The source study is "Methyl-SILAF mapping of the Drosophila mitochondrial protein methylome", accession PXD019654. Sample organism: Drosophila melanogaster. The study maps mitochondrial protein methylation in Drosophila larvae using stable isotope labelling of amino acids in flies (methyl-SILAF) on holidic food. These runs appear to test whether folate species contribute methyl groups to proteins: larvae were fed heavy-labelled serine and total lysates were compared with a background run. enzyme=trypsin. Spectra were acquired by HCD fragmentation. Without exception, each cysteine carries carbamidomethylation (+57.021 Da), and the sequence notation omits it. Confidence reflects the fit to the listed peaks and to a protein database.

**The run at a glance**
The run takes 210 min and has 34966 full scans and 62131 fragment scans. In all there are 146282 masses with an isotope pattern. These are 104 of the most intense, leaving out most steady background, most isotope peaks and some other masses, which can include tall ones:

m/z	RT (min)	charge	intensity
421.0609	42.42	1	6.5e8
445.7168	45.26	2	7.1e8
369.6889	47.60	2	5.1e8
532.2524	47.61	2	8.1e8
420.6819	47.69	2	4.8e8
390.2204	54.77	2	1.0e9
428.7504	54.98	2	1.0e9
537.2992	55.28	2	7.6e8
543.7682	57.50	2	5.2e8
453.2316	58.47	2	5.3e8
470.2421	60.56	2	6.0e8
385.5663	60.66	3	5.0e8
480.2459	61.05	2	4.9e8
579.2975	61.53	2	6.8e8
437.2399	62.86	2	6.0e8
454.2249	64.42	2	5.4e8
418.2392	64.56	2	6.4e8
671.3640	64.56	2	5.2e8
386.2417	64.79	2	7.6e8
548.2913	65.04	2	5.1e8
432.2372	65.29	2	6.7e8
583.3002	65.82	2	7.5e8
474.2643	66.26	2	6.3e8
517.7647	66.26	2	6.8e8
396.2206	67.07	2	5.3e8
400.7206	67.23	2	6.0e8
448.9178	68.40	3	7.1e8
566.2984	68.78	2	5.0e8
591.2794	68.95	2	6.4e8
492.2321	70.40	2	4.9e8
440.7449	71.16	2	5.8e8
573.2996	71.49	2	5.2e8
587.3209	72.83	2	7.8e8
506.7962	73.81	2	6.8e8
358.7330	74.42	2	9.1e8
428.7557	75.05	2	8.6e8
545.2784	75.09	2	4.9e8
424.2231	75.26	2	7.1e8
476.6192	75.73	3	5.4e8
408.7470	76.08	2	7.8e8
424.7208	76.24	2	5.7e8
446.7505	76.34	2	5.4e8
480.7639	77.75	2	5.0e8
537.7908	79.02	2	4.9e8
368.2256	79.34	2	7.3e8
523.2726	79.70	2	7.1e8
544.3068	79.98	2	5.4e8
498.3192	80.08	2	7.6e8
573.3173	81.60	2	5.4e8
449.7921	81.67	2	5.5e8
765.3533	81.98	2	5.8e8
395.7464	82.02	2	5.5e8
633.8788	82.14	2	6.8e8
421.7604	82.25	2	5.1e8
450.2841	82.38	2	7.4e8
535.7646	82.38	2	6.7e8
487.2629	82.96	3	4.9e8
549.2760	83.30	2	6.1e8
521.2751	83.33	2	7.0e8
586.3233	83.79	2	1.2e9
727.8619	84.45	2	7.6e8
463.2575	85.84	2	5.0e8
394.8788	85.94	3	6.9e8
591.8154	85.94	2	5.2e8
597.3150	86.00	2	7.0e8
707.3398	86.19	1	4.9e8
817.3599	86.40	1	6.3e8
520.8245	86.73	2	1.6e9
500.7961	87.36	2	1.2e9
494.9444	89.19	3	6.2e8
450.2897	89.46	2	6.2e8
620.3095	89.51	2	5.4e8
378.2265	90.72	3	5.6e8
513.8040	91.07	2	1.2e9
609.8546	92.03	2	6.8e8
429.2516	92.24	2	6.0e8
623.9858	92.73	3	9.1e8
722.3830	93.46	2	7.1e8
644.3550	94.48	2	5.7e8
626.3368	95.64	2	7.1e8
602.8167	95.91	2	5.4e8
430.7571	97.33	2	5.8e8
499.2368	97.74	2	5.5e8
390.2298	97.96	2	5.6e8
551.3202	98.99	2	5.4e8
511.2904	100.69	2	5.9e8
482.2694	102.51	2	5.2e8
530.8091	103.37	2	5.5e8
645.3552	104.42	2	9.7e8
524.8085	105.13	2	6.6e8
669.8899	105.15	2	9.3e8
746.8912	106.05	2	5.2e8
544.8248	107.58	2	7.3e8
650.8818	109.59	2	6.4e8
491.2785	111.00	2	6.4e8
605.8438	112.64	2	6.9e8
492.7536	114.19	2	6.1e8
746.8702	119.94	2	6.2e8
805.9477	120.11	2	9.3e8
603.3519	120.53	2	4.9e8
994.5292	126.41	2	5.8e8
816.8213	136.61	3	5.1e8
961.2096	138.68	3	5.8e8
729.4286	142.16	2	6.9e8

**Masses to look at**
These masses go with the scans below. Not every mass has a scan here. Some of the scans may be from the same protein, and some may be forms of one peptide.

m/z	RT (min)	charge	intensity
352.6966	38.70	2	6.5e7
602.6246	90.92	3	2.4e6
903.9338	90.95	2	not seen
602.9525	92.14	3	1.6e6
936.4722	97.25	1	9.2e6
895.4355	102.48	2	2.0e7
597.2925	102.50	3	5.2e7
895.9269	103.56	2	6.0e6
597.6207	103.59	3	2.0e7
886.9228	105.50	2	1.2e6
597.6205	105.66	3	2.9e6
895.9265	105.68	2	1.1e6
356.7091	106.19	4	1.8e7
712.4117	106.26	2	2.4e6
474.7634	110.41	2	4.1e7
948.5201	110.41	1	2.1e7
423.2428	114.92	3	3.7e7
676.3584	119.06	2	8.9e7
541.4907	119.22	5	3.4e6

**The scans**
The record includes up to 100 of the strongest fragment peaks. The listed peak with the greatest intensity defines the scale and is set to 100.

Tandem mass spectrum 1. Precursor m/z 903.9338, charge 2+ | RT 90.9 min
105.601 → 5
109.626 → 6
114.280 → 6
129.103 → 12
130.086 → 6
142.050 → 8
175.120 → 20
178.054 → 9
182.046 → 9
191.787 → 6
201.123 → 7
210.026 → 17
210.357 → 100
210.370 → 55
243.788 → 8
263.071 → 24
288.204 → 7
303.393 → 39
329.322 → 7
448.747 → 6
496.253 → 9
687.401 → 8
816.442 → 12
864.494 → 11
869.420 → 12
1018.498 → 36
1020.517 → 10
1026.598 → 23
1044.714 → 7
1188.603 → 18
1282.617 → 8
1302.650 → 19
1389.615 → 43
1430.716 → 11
Ion assignments: y1 (175.120), y2 (288.204), y5 (687.401), y6 (816.442), y8 (1018.498), y10 (1188.603), y11 (1302.650), y13 (1430.716), b2 (263.071)
Call: DM(+15.99)LGANGISDEYHVIR isolated at M+1
Reliability: 0.99
Alternative assignments: none in contention
From: glutaryl-CoA dehydrogenase (ETF) (152078_at, Q9VMC6)

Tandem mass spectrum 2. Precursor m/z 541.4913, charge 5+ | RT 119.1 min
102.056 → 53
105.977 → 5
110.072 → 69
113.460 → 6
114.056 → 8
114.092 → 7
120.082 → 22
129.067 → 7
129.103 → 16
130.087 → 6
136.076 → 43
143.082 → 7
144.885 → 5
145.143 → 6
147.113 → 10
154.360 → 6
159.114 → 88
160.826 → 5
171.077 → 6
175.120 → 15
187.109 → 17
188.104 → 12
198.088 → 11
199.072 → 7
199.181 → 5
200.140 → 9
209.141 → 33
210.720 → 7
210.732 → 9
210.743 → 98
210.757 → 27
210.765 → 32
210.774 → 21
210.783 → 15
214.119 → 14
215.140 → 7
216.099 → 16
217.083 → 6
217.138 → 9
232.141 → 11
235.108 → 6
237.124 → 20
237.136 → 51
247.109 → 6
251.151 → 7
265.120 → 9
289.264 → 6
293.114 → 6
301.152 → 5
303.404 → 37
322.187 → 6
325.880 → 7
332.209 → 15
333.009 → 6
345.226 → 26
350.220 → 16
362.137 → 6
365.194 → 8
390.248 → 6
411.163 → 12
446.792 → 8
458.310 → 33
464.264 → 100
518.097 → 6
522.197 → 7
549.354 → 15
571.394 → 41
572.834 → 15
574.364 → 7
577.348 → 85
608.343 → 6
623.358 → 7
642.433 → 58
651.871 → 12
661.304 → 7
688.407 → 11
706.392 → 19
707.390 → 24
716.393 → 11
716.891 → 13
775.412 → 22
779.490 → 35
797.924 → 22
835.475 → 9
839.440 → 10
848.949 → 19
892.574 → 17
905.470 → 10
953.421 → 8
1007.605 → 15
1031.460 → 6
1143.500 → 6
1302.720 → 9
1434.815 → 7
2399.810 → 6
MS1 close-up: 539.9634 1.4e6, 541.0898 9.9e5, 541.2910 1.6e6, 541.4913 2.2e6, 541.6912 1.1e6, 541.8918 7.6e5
Ion assignments: y1 (175.120), y2 (232.141), y3 (345.226), y4 (458.310), y5 (571.394), y6 (642.433), y7 (779.490), y7^2+ (390.248), y8 (892.574), y8^2+ (446.792), y9 (1007.605), y10^2+ (572.834), y11^2+ (623.358), y12^2+ (651.871), y13^2+ (716.393), y14^2+ (797.924), y16^2+ (905.470), b2 (237.136), b3 (350.220), b4 (464.264), b5 (577.348), b6 (706.392), y13-18^2+ (707.390), y15-18^2+ (839.440), b3-18 (332.209), b7-18 (775.412), a2 (209.141), a5 (549.354), int. SV-28 (159.114), int. SV (187.109), int. NT-28 (188.104), int. NT-18 (198.088), int. ES-18 (199.072), int. VN (214.119), int. NT (216.099), int. ES (217.083), int. TY-28 (237.124), int. TY-18 (247.109), int. IH (251.151), int. TY (265.120), int. YE (293.114), int. SVN (301.152), int. IHA (322.187), int. GTHD (411.163), imm. E (102.056), imm. H (110.072), imm. Y (136.076), y13^2+ iso1 (716.891)
Call: HVINLESVNTYEGTHDIHALILGR isolated at M+2
Reliability: 0.99
Alternative assignments: none in contention
From: glutaryl-CoA dehydrogenase (ETF) (152078_at, Q9VMC6)

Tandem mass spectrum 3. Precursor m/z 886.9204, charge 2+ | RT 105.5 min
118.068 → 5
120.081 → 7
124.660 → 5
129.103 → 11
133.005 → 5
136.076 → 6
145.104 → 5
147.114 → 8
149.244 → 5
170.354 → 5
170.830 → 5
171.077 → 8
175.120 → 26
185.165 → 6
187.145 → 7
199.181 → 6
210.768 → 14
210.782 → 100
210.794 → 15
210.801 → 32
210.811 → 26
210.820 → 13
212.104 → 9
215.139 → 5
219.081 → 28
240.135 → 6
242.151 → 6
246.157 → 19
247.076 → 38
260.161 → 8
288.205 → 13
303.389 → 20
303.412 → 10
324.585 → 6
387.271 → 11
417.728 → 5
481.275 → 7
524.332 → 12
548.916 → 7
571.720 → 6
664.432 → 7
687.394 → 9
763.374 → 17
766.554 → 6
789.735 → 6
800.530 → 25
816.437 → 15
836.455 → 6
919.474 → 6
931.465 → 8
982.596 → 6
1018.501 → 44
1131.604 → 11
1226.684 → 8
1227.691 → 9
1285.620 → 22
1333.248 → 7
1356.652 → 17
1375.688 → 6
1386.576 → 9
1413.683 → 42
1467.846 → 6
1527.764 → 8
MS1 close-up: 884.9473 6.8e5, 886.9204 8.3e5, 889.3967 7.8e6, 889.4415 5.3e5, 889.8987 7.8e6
Ion assignments: y1 (175.120), y2 (288.205), y3 (387.271), y4 (524.332), y5 (687.394), y6 (816.437), y7 (931.465), y8 (1018.501), y11 (1285.620), y12 (1356.652), y13 (1413.683), b2 (247.076), b13 (1386.576), a2 (219.081), int. LGA (242.151), imm. Y (136.076)
Call: DMLGAN(-17.03)GISDEYHVIR
Reliability: 0.70
Alternative assignments: none in contention
From: glutaryl-CoA dehydrogenase (ETF) (152078_at, Q9VMC6), if the peptide is right

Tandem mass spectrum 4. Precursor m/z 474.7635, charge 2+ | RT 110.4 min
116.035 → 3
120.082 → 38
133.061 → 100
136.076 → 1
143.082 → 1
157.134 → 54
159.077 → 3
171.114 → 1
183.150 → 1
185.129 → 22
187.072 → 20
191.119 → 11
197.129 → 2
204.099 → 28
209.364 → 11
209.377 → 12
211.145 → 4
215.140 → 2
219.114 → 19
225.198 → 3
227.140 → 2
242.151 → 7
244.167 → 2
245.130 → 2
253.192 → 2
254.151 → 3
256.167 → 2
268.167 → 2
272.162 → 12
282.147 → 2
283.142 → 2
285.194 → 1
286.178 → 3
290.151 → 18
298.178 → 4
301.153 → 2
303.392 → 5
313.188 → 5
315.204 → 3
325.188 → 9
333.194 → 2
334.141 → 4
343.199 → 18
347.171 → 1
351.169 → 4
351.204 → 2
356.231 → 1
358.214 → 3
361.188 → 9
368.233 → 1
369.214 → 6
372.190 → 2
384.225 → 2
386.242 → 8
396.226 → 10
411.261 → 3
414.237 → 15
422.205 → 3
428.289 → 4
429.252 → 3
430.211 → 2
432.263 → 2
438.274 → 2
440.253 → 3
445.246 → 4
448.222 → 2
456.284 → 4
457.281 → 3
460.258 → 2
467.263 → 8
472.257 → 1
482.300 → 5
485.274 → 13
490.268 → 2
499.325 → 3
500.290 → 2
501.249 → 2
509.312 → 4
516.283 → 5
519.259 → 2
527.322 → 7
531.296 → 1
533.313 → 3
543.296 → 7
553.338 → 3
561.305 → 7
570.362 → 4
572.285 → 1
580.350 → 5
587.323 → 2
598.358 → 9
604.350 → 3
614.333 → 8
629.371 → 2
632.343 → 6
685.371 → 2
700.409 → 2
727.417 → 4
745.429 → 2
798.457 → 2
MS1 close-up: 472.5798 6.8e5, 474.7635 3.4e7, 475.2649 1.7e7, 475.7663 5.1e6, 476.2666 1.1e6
Ion assignments: y1 (133.061), y2 (204.099), y3 (351.169), y4 (422.205), b2 (185.129), b3 (286.178), b4 (343.199), b5 (456.284), b6 (527.322), b7 (598.358), b8 (745.429), y1-17 (116.035), y2-17 (187.072), y3-17 (334.141), b3-18 (268.167), b4-18 (325.188), b5-18 (438.274), b6-18 (509.312), b7-18 (580.350), b8-18 (727.417), b9-18 (798.457), a2 (157.134), a4 (315.204), a5 (428.289), a6 (499.325), a7 (570.362), int. AA (143.082), int. TG (159.077), int. GL (171.114), int. AF-28 (191.119), int. IT-18 (197.129), int. IT (215.140), int. AF (219.114), int. GLA (242.151), int. ITG-18 (254.151), int. LAA (256.167), int. ITG (272.162), int. AAF (290.151), int. GLAA (313.188), int. AAFA (361.188), imm. F (120.082)
Call: AITGLAAFAN
Reliability: 0.99
Alternative assignments: none in contention
From: glutaryl-CoA dehydrogenase (ETF) (152078_at, Q9VMC6)

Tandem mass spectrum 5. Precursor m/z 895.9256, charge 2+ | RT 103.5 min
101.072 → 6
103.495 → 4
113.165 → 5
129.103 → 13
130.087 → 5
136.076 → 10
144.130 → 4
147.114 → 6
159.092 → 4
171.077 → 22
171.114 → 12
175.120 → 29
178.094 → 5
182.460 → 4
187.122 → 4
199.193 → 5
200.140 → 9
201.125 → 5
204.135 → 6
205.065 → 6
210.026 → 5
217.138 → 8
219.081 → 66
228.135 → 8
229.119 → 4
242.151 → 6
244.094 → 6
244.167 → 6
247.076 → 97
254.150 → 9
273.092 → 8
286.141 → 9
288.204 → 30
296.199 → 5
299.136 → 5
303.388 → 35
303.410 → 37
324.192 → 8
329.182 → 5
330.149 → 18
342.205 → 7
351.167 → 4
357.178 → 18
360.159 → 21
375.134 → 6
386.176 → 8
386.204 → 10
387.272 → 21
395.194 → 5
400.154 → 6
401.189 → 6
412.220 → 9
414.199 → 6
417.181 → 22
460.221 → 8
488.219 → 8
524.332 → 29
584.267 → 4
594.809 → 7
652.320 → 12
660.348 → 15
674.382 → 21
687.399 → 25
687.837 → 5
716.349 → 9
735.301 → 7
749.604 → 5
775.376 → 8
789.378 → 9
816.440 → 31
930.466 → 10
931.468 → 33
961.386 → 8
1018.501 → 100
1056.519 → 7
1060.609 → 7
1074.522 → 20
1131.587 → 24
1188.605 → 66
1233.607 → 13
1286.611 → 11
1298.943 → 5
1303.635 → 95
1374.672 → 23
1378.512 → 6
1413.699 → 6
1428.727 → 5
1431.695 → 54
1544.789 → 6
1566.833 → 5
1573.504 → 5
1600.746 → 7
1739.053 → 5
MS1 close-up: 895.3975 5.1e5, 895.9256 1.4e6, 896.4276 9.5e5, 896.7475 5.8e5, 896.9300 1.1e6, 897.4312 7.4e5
Ion assignments: y1 (175.120), y2 (288.204), y3 (387.272), y4 (524.332), y5 (687.399), y6 (816.440), y7 (931.468), y8 (1018.501), y9 (1131.587), y10 (1188.605), y10^2+ (594.809), y11 (1303.635), y11^2+ (652.320), y12 (1374.672), y12^2+ (687.837), y13 (1431.695), y13^2+ (716.349), y14 (1544.789), b2 (247.076), b3 (360.159), b4 (417.181), b5 (488.219), y11-17 (1286.611), a2 (219.081), a5 (460.221), int. LG (171.114), int. IS (201.125), int. LGA (242.151), int. GAN(+0.98) (244.094), int. N(+0.98)GI (286.141), int. LGAN(+0.98) (357.178), imm. Y (136.076)
Call: DMLGAN(+0.98)GISDEYHVIR
Reliability: 0.99
Alternative assignments: none in contention
From: glutaryl-CoA dehydrogenase (ETF) (152078_at, Q9VMC6)

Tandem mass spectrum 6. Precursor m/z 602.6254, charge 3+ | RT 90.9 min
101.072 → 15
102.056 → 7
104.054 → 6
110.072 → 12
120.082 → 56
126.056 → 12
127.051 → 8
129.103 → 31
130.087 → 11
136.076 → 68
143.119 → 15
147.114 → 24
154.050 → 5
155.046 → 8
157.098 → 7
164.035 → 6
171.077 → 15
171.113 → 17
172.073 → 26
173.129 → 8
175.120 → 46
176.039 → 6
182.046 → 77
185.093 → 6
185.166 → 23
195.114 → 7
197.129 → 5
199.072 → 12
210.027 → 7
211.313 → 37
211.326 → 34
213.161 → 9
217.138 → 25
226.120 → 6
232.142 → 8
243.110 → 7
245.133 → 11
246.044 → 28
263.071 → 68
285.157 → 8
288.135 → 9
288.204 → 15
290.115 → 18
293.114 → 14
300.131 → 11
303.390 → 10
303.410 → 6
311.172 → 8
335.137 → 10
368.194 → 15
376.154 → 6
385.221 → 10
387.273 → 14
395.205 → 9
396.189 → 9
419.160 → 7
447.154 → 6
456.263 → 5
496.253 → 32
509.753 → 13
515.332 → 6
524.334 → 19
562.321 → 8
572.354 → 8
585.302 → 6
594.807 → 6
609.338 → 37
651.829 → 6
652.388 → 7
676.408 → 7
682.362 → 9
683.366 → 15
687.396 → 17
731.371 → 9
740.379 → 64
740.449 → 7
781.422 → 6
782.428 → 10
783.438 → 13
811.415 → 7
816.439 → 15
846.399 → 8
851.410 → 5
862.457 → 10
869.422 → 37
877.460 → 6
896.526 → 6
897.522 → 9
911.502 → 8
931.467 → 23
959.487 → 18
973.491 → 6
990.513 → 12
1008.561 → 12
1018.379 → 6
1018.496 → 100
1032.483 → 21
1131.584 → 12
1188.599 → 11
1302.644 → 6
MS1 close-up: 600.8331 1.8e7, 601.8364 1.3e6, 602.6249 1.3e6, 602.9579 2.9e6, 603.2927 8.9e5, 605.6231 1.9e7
Compared with scan 5, the neutral mass is about 15.02 Da heavier. Shared peaks include scan 5's y4, y5, y6, y7, y8, y9, y10 and y10^2+.
Ion assignments: y1 (175.120), y2 (288.204), y3 (387.273), y4 (524.334), y5 (687.396), y6 (816.439), y7 (931.467), y8 (1018.496), y8^2+ (509.753), y9 (1131.584), y10 (1188.599), y10^2+ (594.807), y11 (1302.644), y11^2+ (651.829), b2 (263.071), b3 (376.154), b2-64 (199.072), int. GAN (243.110), int. NGI (285.157), int. GANG (300.131), imm. E (102.056), imm. M (104.054), imm. H (110.072), imm. Y (136.076)
Call: DM(+15.99)LGANGISDEYHVIR
Reliability: 0.99
Alternative assignments: none in contention
From: glutaryl-CoA dehydrogenase (ETF) (152078_at, Q9VMC6)

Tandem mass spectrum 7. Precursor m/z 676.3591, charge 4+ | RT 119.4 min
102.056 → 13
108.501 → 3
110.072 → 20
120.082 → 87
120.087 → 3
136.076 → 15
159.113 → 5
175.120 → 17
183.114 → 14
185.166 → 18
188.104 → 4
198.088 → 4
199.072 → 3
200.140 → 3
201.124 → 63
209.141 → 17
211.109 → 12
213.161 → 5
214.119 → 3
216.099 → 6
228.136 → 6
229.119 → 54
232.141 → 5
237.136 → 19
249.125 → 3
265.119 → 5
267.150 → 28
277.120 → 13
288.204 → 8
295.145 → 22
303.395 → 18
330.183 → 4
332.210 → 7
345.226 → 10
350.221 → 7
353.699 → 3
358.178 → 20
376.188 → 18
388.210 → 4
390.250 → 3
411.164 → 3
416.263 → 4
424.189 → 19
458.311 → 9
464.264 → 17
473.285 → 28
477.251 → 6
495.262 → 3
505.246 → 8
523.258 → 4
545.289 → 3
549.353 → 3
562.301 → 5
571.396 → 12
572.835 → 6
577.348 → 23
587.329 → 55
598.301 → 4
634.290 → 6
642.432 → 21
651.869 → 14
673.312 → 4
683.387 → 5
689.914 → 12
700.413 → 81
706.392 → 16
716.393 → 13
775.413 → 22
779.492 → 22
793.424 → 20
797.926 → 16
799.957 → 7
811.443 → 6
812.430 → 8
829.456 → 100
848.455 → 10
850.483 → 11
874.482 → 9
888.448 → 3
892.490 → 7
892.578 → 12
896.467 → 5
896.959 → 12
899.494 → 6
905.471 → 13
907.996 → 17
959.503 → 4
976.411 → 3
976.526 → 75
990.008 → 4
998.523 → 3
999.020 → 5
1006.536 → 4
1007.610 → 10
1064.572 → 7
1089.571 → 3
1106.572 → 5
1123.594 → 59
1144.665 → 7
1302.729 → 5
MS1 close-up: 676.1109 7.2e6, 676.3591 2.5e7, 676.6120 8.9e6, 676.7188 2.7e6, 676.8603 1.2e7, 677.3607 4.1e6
Ion assignments: y1 (175.120), y2 (232.141), y3 (345.226), y4 (458.311), y5 (571.396), y6 (642.432), y7 (779.492), y7^2+ (390.250), y8 (892.578), y9 (1007.610), y10 (1144.665), y10^2+ (572.835), y12 (1302.729), y12^2+ (651.869), y13^2+ (716.393), y14^2+ (797.926), y15^2+ (848.455), y16^2+ (905.471), y18^2+ (998.523), b2 (237.136), b3 (350.221), b4 (464.264), b5 (577.348), b6 (706.392), b6^2+ (353.699), b7 (793.424), b8 (892.490), b9 (1006.536), y16-18^2+ (896.467), y16-17^2+ (896.959), y18-17^2+ (990.008), b3-18 (332.210), b7-18 (775.413), b7-18^2+ (388.210), b8-18 (874.482), b9-17^2+ (495.262), b10-18 (1089.571), b10-18^2+ (545.289), a2 (209.141), a5 (549.353), int. GTHD (411.164), imm. E (102.056), imm. H (110.072), imm. Y (136.076), y18^2+ iso1 (999.020)
Call: HVINLESVNTYEGTHDIHALILGR isolated at M+1
Reliability: 0.99
Alternative assignments: none in contention
From: glutaryl-CoA dehydrogenase (ETF) (152078_at, Q9VMC6)

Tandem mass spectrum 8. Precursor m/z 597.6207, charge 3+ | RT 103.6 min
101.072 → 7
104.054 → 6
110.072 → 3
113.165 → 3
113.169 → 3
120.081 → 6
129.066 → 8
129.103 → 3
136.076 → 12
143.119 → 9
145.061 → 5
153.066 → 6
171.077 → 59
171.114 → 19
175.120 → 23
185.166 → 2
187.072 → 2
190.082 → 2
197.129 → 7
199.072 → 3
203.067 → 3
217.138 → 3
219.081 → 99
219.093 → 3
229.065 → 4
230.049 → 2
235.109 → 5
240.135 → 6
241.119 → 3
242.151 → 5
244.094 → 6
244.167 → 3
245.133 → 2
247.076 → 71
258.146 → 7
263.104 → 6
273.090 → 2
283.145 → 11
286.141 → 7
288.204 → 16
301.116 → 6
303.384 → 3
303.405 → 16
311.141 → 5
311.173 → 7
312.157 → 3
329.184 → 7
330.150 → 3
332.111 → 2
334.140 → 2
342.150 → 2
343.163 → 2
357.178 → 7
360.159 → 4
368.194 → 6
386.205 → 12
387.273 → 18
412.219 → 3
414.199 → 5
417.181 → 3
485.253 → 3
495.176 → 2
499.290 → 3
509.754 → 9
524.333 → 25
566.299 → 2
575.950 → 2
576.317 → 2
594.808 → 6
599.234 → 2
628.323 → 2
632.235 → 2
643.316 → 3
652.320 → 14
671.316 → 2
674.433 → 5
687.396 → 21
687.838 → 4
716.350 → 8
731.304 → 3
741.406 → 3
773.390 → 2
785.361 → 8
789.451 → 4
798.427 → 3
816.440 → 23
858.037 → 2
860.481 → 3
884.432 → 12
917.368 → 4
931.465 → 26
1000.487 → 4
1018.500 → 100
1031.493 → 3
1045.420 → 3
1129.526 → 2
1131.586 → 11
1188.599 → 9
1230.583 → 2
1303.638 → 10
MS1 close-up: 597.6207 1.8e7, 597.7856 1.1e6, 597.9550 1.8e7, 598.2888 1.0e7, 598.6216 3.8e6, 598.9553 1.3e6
Same neutral mass as scan 5, at another charge and at about the same time. The peaks in common include scan 5's y8, y9, y10, y10^2+, y11, y11^2+, y12^2+ and y13^2+.
Ion assignments: y1 (175.120), y2 (288.204), y3 (387.273), y4 (524.333), y5 (687.396), y6 (816.440), y7 (931.465), y8 (1018.500), y8^2+ (509.754), y9 (1131.586), y9^2+ (566.299), y10 (1188.599), y10^2+ (594.808), y11 (1303.638), y11^2+ (652.320), y12^2+ (687.838), y13^2+ (716.350), b2 (247.076), b3 (360.159), b4 (417.181), y6-18 (798.427), y8-18 (1000.487), y11-18^2+ (643.316), b2-18 (229.065), b3-18 (342.150), a2 (219.081), int. GA-28 (101.072), int. GA (129.066), int. LG-28 (143.119), int. LG (171.114), int. AN(+0.98) (187.072), int. SD (203.067), int. ML-28 (217.138), int. GIS-18 (240.135), int. LGA (242.151), int. GAN(+0.98) (244.094), int. ML (245.133), int. GIS (258.146), int. N(+0.98)GI (286.141), int. GAN(+0.98)G (301.116), int. SDE (332.111), int. LGAN(+0.98) (357.178), int. SDEY (495.176), imm. M (104.054), imm. H (110.072), imm. Y (136.076)
Call: DMLGAN(+0.98)GISDEYHVIR
Reliability: 0.99
Alternative assignments: none in contention
From: glutaryl-CoA dehydrogenase (ETF) (152078_at, Q9VMC6)

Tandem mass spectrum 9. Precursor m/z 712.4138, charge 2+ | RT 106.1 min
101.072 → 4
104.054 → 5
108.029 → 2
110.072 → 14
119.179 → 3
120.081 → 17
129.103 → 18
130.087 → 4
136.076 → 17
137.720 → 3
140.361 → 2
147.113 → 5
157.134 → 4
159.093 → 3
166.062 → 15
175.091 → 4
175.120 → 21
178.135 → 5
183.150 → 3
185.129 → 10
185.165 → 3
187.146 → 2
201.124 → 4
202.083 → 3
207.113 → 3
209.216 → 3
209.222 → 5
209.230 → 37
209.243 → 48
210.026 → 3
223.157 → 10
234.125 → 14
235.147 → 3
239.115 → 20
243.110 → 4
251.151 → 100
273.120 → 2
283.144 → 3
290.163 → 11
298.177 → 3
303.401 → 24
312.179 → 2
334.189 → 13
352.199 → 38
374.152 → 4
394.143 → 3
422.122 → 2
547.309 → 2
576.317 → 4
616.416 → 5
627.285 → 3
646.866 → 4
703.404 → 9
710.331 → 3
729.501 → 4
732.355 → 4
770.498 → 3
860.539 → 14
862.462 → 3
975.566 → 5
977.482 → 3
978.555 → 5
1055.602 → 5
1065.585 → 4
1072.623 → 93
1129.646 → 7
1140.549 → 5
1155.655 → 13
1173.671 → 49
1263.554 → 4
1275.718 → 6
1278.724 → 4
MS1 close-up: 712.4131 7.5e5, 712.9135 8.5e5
Ion assignments: y1 (175.120), y5 (616.416), y6 (729.501), y7 (860.539), y8 (975.566), y9 (1072.623), y10 (1173.671), b2 (251.151), b3 (352.199), y9-17 (1055.602), y10-18 (1155.655), y11-18^2+ (646.866), b3-18 (334.189), a2 (223.157), parent-18^2+ (703.404), int. IS (201.124), int. HT (239.115), imm. M (104.054), imm. H (110.072)
Call: LHTPDMISLLKR
Reliability: 0.99
Alternative assignments: none in contention
From: glutaryl-CoA dehydrogenase (ETF) (152078_at, Q9VMC6)

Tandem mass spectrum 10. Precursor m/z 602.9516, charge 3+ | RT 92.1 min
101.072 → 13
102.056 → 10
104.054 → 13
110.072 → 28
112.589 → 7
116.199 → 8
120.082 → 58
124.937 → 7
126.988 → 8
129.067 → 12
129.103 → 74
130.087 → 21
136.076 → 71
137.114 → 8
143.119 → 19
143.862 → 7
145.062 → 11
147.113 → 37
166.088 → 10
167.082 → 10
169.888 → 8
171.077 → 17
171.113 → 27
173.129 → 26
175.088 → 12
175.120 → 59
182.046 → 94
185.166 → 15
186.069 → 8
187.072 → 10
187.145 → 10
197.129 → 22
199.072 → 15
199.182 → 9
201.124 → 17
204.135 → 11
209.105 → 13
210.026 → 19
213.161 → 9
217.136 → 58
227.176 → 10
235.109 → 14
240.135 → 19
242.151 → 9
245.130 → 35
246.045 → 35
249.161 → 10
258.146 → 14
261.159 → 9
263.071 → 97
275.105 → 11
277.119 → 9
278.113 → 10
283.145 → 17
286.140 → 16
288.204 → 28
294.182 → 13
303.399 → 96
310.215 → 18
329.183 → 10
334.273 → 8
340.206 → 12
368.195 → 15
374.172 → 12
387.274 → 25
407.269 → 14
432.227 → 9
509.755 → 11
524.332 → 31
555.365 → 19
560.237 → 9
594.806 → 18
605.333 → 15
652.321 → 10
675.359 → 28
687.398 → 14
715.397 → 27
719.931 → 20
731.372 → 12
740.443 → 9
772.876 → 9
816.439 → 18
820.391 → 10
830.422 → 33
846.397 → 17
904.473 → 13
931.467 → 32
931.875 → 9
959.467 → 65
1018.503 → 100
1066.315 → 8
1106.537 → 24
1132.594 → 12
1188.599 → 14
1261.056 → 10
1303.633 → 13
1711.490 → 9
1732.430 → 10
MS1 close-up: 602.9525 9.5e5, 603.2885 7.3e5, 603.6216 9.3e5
Compared with scan 6, this peptide measures about 0.98 Da heavier. Recurring here: that scan's y4, y5, y6, y7, y8, y8^2+, y10 and y10^2+. Shifted by that mass, divided by the ion's charge: scan 6's y11 to 1303.633, y11^2+ to 652.321.
Ion assignments: y1 (175.120), y2 (288.204), y3 (387.274), y4 (524.332), y5 (687.398), y6 (816.439), y7 (931.467), y8 (1018.503), y8^2+ (509.755), y10 (1188.599), y10^2+ (594.806), y11 (1303.633), y11^2+ (652.321), b2 (263.071), b2-64 (199.072), int. GIS-18 (240.135), int. LGA (242.151), int. GIS (258.146), int. N(+0.98)GI (286.140), imm. E (102.056), imm. M (104.054), imm. H (110.072), imm. Y (136.076)
Call: DM(+15.99)LGAN(+0.98)GISDEYHVIR
Reliability: 0.99
Alternative assignments: none in contention
From: glutaryl-CoA dehydrogenase (ETF) (152078_at, Q9VMC6)

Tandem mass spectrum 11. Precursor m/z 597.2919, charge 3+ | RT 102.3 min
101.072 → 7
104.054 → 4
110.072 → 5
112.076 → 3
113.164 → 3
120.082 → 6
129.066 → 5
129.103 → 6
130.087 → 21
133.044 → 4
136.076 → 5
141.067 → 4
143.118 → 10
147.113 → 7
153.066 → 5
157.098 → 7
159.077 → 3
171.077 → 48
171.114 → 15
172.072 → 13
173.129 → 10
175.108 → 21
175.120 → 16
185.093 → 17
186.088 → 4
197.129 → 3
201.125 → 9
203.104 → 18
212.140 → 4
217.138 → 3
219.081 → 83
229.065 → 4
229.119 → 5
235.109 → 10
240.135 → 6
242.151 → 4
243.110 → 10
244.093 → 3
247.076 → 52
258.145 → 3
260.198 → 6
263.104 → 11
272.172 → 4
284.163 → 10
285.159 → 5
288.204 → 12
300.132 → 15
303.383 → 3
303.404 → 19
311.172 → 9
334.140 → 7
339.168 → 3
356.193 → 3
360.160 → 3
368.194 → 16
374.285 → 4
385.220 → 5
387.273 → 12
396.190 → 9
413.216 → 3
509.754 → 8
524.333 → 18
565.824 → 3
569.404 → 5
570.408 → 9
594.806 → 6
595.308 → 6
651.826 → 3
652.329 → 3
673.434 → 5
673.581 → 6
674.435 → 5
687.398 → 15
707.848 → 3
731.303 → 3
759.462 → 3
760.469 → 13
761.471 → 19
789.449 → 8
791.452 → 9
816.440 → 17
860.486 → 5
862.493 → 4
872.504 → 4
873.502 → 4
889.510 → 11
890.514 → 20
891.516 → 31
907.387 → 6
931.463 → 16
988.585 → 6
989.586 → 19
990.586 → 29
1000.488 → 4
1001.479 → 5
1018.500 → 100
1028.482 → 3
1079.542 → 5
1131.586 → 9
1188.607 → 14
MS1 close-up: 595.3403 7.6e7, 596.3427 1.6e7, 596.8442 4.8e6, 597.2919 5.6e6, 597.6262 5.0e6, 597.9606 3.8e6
Against scan 5, the neutral mass is about 0.98 Da lighter. Recurring here: scan 5's y4, y5, y6, y7, y8, y9, y10 and y10^2+. Shifted by that mass, divided by the ion's charge: scan 5's y11^2+ to 651.826.
Ion assignments: y1 (175.120), y2 (288.204), y3 (387.273), y4 (524.333), y5 (687.398), y6 (816.440), y7 (931.463), y8 (1018.500), y8^2+ (509.754), y9 (1131.586), y10 (1188.607), y10^2+ (594.806), y11^2+ (651.826), b2 (247.076), b3 (360.160), y8-18 (1000.488), y8-17 (1001.479), b2-18 (229.065), a2 (219.081), int. GIS-18 (240.135), int. LGA (242.151), int. GAN (243.110), int. GIS (258.145), int. NGI (285.159), int. GANG (300.132), int. LGAN (356.193), imm. M (104.054), imm. H (110.072), imm. Y (136.076), y10^2+ iso1 (595.308), y11^2+ iso1 (652.329)
Call: DMLGANGISDEYHVIR
Reliability: 0.99
Alternative assignments: none in contention
From: glutaryl-CoA dehydrogenase (ETF) (152078_at, Q9VMC6)

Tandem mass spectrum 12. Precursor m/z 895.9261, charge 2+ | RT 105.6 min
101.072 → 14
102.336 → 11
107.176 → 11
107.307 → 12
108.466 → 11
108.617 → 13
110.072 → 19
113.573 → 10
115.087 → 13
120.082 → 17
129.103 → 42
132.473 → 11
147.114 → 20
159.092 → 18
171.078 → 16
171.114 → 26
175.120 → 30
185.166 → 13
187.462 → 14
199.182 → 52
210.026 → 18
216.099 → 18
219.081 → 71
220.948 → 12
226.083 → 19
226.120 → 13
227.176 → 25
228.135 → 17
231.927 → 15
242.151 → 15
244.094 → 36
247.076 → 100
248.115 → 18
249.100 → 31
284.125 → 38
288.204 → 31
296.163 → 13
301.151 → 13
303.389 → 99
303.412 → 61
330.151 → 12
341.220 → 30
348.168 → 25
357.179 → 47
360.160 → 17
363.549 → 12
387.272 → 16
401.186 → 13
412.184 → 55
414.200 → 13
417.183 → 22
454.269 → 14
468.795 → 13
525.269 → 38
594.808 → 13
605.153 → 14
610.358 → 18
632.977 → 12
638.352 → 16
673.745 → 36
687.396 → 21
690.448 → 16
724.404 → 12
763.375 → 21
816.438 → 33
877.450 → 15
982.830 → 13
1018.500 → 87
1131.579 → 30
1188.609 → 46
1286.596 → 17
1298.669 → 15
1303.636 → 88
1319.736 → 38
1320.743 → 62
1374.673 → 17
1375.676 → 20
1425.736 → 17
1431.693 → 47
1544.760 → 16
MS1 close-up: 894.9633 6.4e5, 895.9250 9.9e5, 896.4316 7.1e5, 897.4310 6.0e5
Same precursor as scan 5, but 2 min later. Recurring here: scan 5's y6, y8, y9, y10, y10^2+, y11, y12 and y13.
Ion assignments: y1 (175.120), y2 (288.204), y3 (387.272), y5 (687.396), y6 (816.438), y8 (1018.500), y9 (1131.579), y10 (1188.609), y10^2+ (594.808), y11 (1303.636), y12 (1374.673), y13 (1431.693), b2 (247.076), b3 (360.160), b4 (417.183), y11-17 (1286.596), a2 (219.081), int. LGA (242.151), int. GAN(+0.98) (244.094), int. LGAN(+0.98) (357.179), imm. H (110.072), y12 iso1 (1375.676)
Call: DMLGAN(+0.98)GISDEYHVIR
Reliability: 0.99
Alternative assignments: none in contention
From: glutaryl-CoA dehydrogenase (ETF) (152078_at, Q9VMC6)

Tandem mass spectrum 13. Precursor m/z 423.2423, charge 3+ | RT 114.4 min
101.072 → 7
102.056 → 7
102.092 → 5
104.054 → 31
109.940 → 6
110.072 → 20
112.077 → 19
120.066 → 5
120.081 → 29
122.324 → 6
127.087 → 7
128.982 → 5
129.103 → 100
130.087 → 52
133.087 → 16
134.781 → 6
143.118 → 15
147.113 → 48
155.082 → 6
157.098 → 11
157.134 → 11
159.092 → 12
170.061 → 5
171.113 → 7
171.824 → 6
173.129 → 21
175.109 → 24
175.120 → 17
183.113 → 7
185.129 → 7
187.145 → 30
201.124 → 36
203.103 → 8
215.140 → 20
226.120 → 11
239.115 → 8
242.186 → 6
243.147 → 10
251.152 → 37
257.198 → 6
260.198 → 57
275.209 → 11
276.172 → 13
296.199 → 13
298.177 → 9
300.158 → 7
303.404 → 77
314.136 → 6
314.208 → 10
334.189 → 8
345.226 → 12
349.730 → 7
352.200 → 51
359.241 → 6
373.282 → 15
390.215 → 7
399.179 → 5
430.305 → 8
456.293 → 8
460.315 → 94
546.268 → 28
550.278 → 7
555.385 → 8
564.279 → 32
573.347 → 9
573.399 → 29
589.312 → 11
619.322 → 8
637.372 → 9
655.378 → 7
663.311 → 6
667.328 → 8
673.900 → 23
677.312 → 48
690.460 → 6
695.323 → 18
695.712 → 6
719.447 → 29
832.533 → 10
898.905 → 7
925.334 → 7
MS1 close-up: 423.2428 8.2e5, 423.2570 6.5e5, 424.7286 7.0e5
Compared with scan 9, the neutral mass is about 156.11 Da lighter. Recurring here: that scan's b2 and b3. Shifted by that mass: scan 9's y5 to 460.315 (y4 here), y6 to 573.399 (y5 here).
Ion assignments: y1 (147.113), y2 (260.198), y3 (373.282), y3^2+ (187.145), y4 (460.315), y5 (573.399), b2 (251.152), b3 (352.200), b5 (564.279), b6 (695.323), y1-18 (129.103), y1-17 (130.087), y2-18 (242.186), y5-18 (555.385), b3-18 (334.189), b5-18 (546.268), b6-18 (677.312), a6 (667.328), int. IS-28 (173.129), int. IS-18 (183.113), int. IS (201.124), int. HT (239.115), int. ISL-18 (296.199), int. TPD (314.136), int. ISL (314.208), imm. M (104.054), imm. H (110.072)
Call: LHTPDMISLLK
Reliability: 0.99
Alternative assignments: none in contention
From: glutaryl-CoA dehydrogenase (ETF) (152078_at, Q9VMC6)

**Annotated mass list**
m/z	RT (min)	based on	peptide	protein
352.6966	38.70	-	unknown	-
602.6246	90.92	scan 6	DM(+15.99)LGANGISDEYHVIR	glutaryl-CoA dehydrogenase (ETF) (Q9VMC6)
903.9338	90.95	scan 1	DM(+15.99)LGANGISDEYHVIR isolated at M+1	glutaryl-CoA dehydrogenase (ETF) (Q9VMC6)
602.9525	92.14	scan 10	DM(+15.99)LGAN(+0.98)GISDEYHVIR	glutaryl-CoA dehydrogenase (ETF) (Q9VMC6)
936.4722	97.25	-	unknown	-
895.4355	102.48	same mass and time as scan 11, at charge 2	DMLGANGISDEYHVIR	glutaryl-CoA dehydrogenase (ETF) (Q9VMC6)
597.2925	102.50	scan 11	DMLGANGISDEYHVIR	glutaryl-CoA dehydrogenase (ETF) (Q9VMC6)
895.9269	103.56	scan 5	DMLGAN(+0.98)GISDEYHVIR	glutaryl-CoA dehydrogenase (ETF) (Q9VMC6)
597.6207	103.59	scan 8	DMLGAN(+0.98)GISDEYHVIR	glutaryl-CoA dehydrogenase (ETF) (Q9VMC6)
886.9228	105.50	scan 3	DMLGAN(-17.03)GISDEYHVIR (uncertain)	glutaryl-CoA dehydrogenase (ETF) (Q9VMC6), if the peptide is right
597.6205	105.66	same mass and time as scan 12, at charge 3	DMLGAN(+0.98)GISDEYHVIR	glutaryl-CoA dehydrogenase (ETF) (Q9VMC6)
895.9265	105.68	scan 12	DMLGAN(+0.98)GISDEYHVIR	glutaryl-CoA dehydrogenase (ETF) (Q9VMC6)
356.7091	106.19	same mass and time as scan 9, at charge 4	LHTPDMISLLKR	glutaryl-CoA dehydrogenase (ETF) (Q9VMC6)
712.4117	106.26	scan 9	LHTPDMISLLKR	glutaryl-CoA dehydrogenase (ETF) (Q9VMC6)
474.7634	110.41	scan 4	AITGLAAFAN	glutaryl-CoA dehydrogenase (ETF) (Q9VMC6)
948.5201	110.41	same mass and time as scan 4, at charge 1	AITGLAAFAN	glutaryl-CoA dehydrogenase (ETF) (Q9VMC6)
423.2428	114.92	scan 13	LHTPDMISLLK	glutaryl-CoA dehydrogenase (ETF) (Q9VMC6)
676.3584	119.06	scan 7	HVINLESVNTYEGTHDIHALILGR isolated at M+1	glutaryl-CoA dehydrogenase (ETF) (Q9VMC6)
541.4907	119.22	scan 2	HVINLESVNTYEGTHDIHALILGR isolated at M+2	glutaryl-CoA dehydrogenase (ETF) (Q9VMC6)

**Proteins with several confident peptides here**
- Scans 1, 2, 4, 5, 6, 7, 8, 9, 10, 11, 12 and 13: 5 peptides of glutaryl-CoA dehydrogenase (ETF) (152078_at, Q9VMC6). These scans cover residues 344-355 and 370-419 of its 419 residues. Scan 3 may belong here too.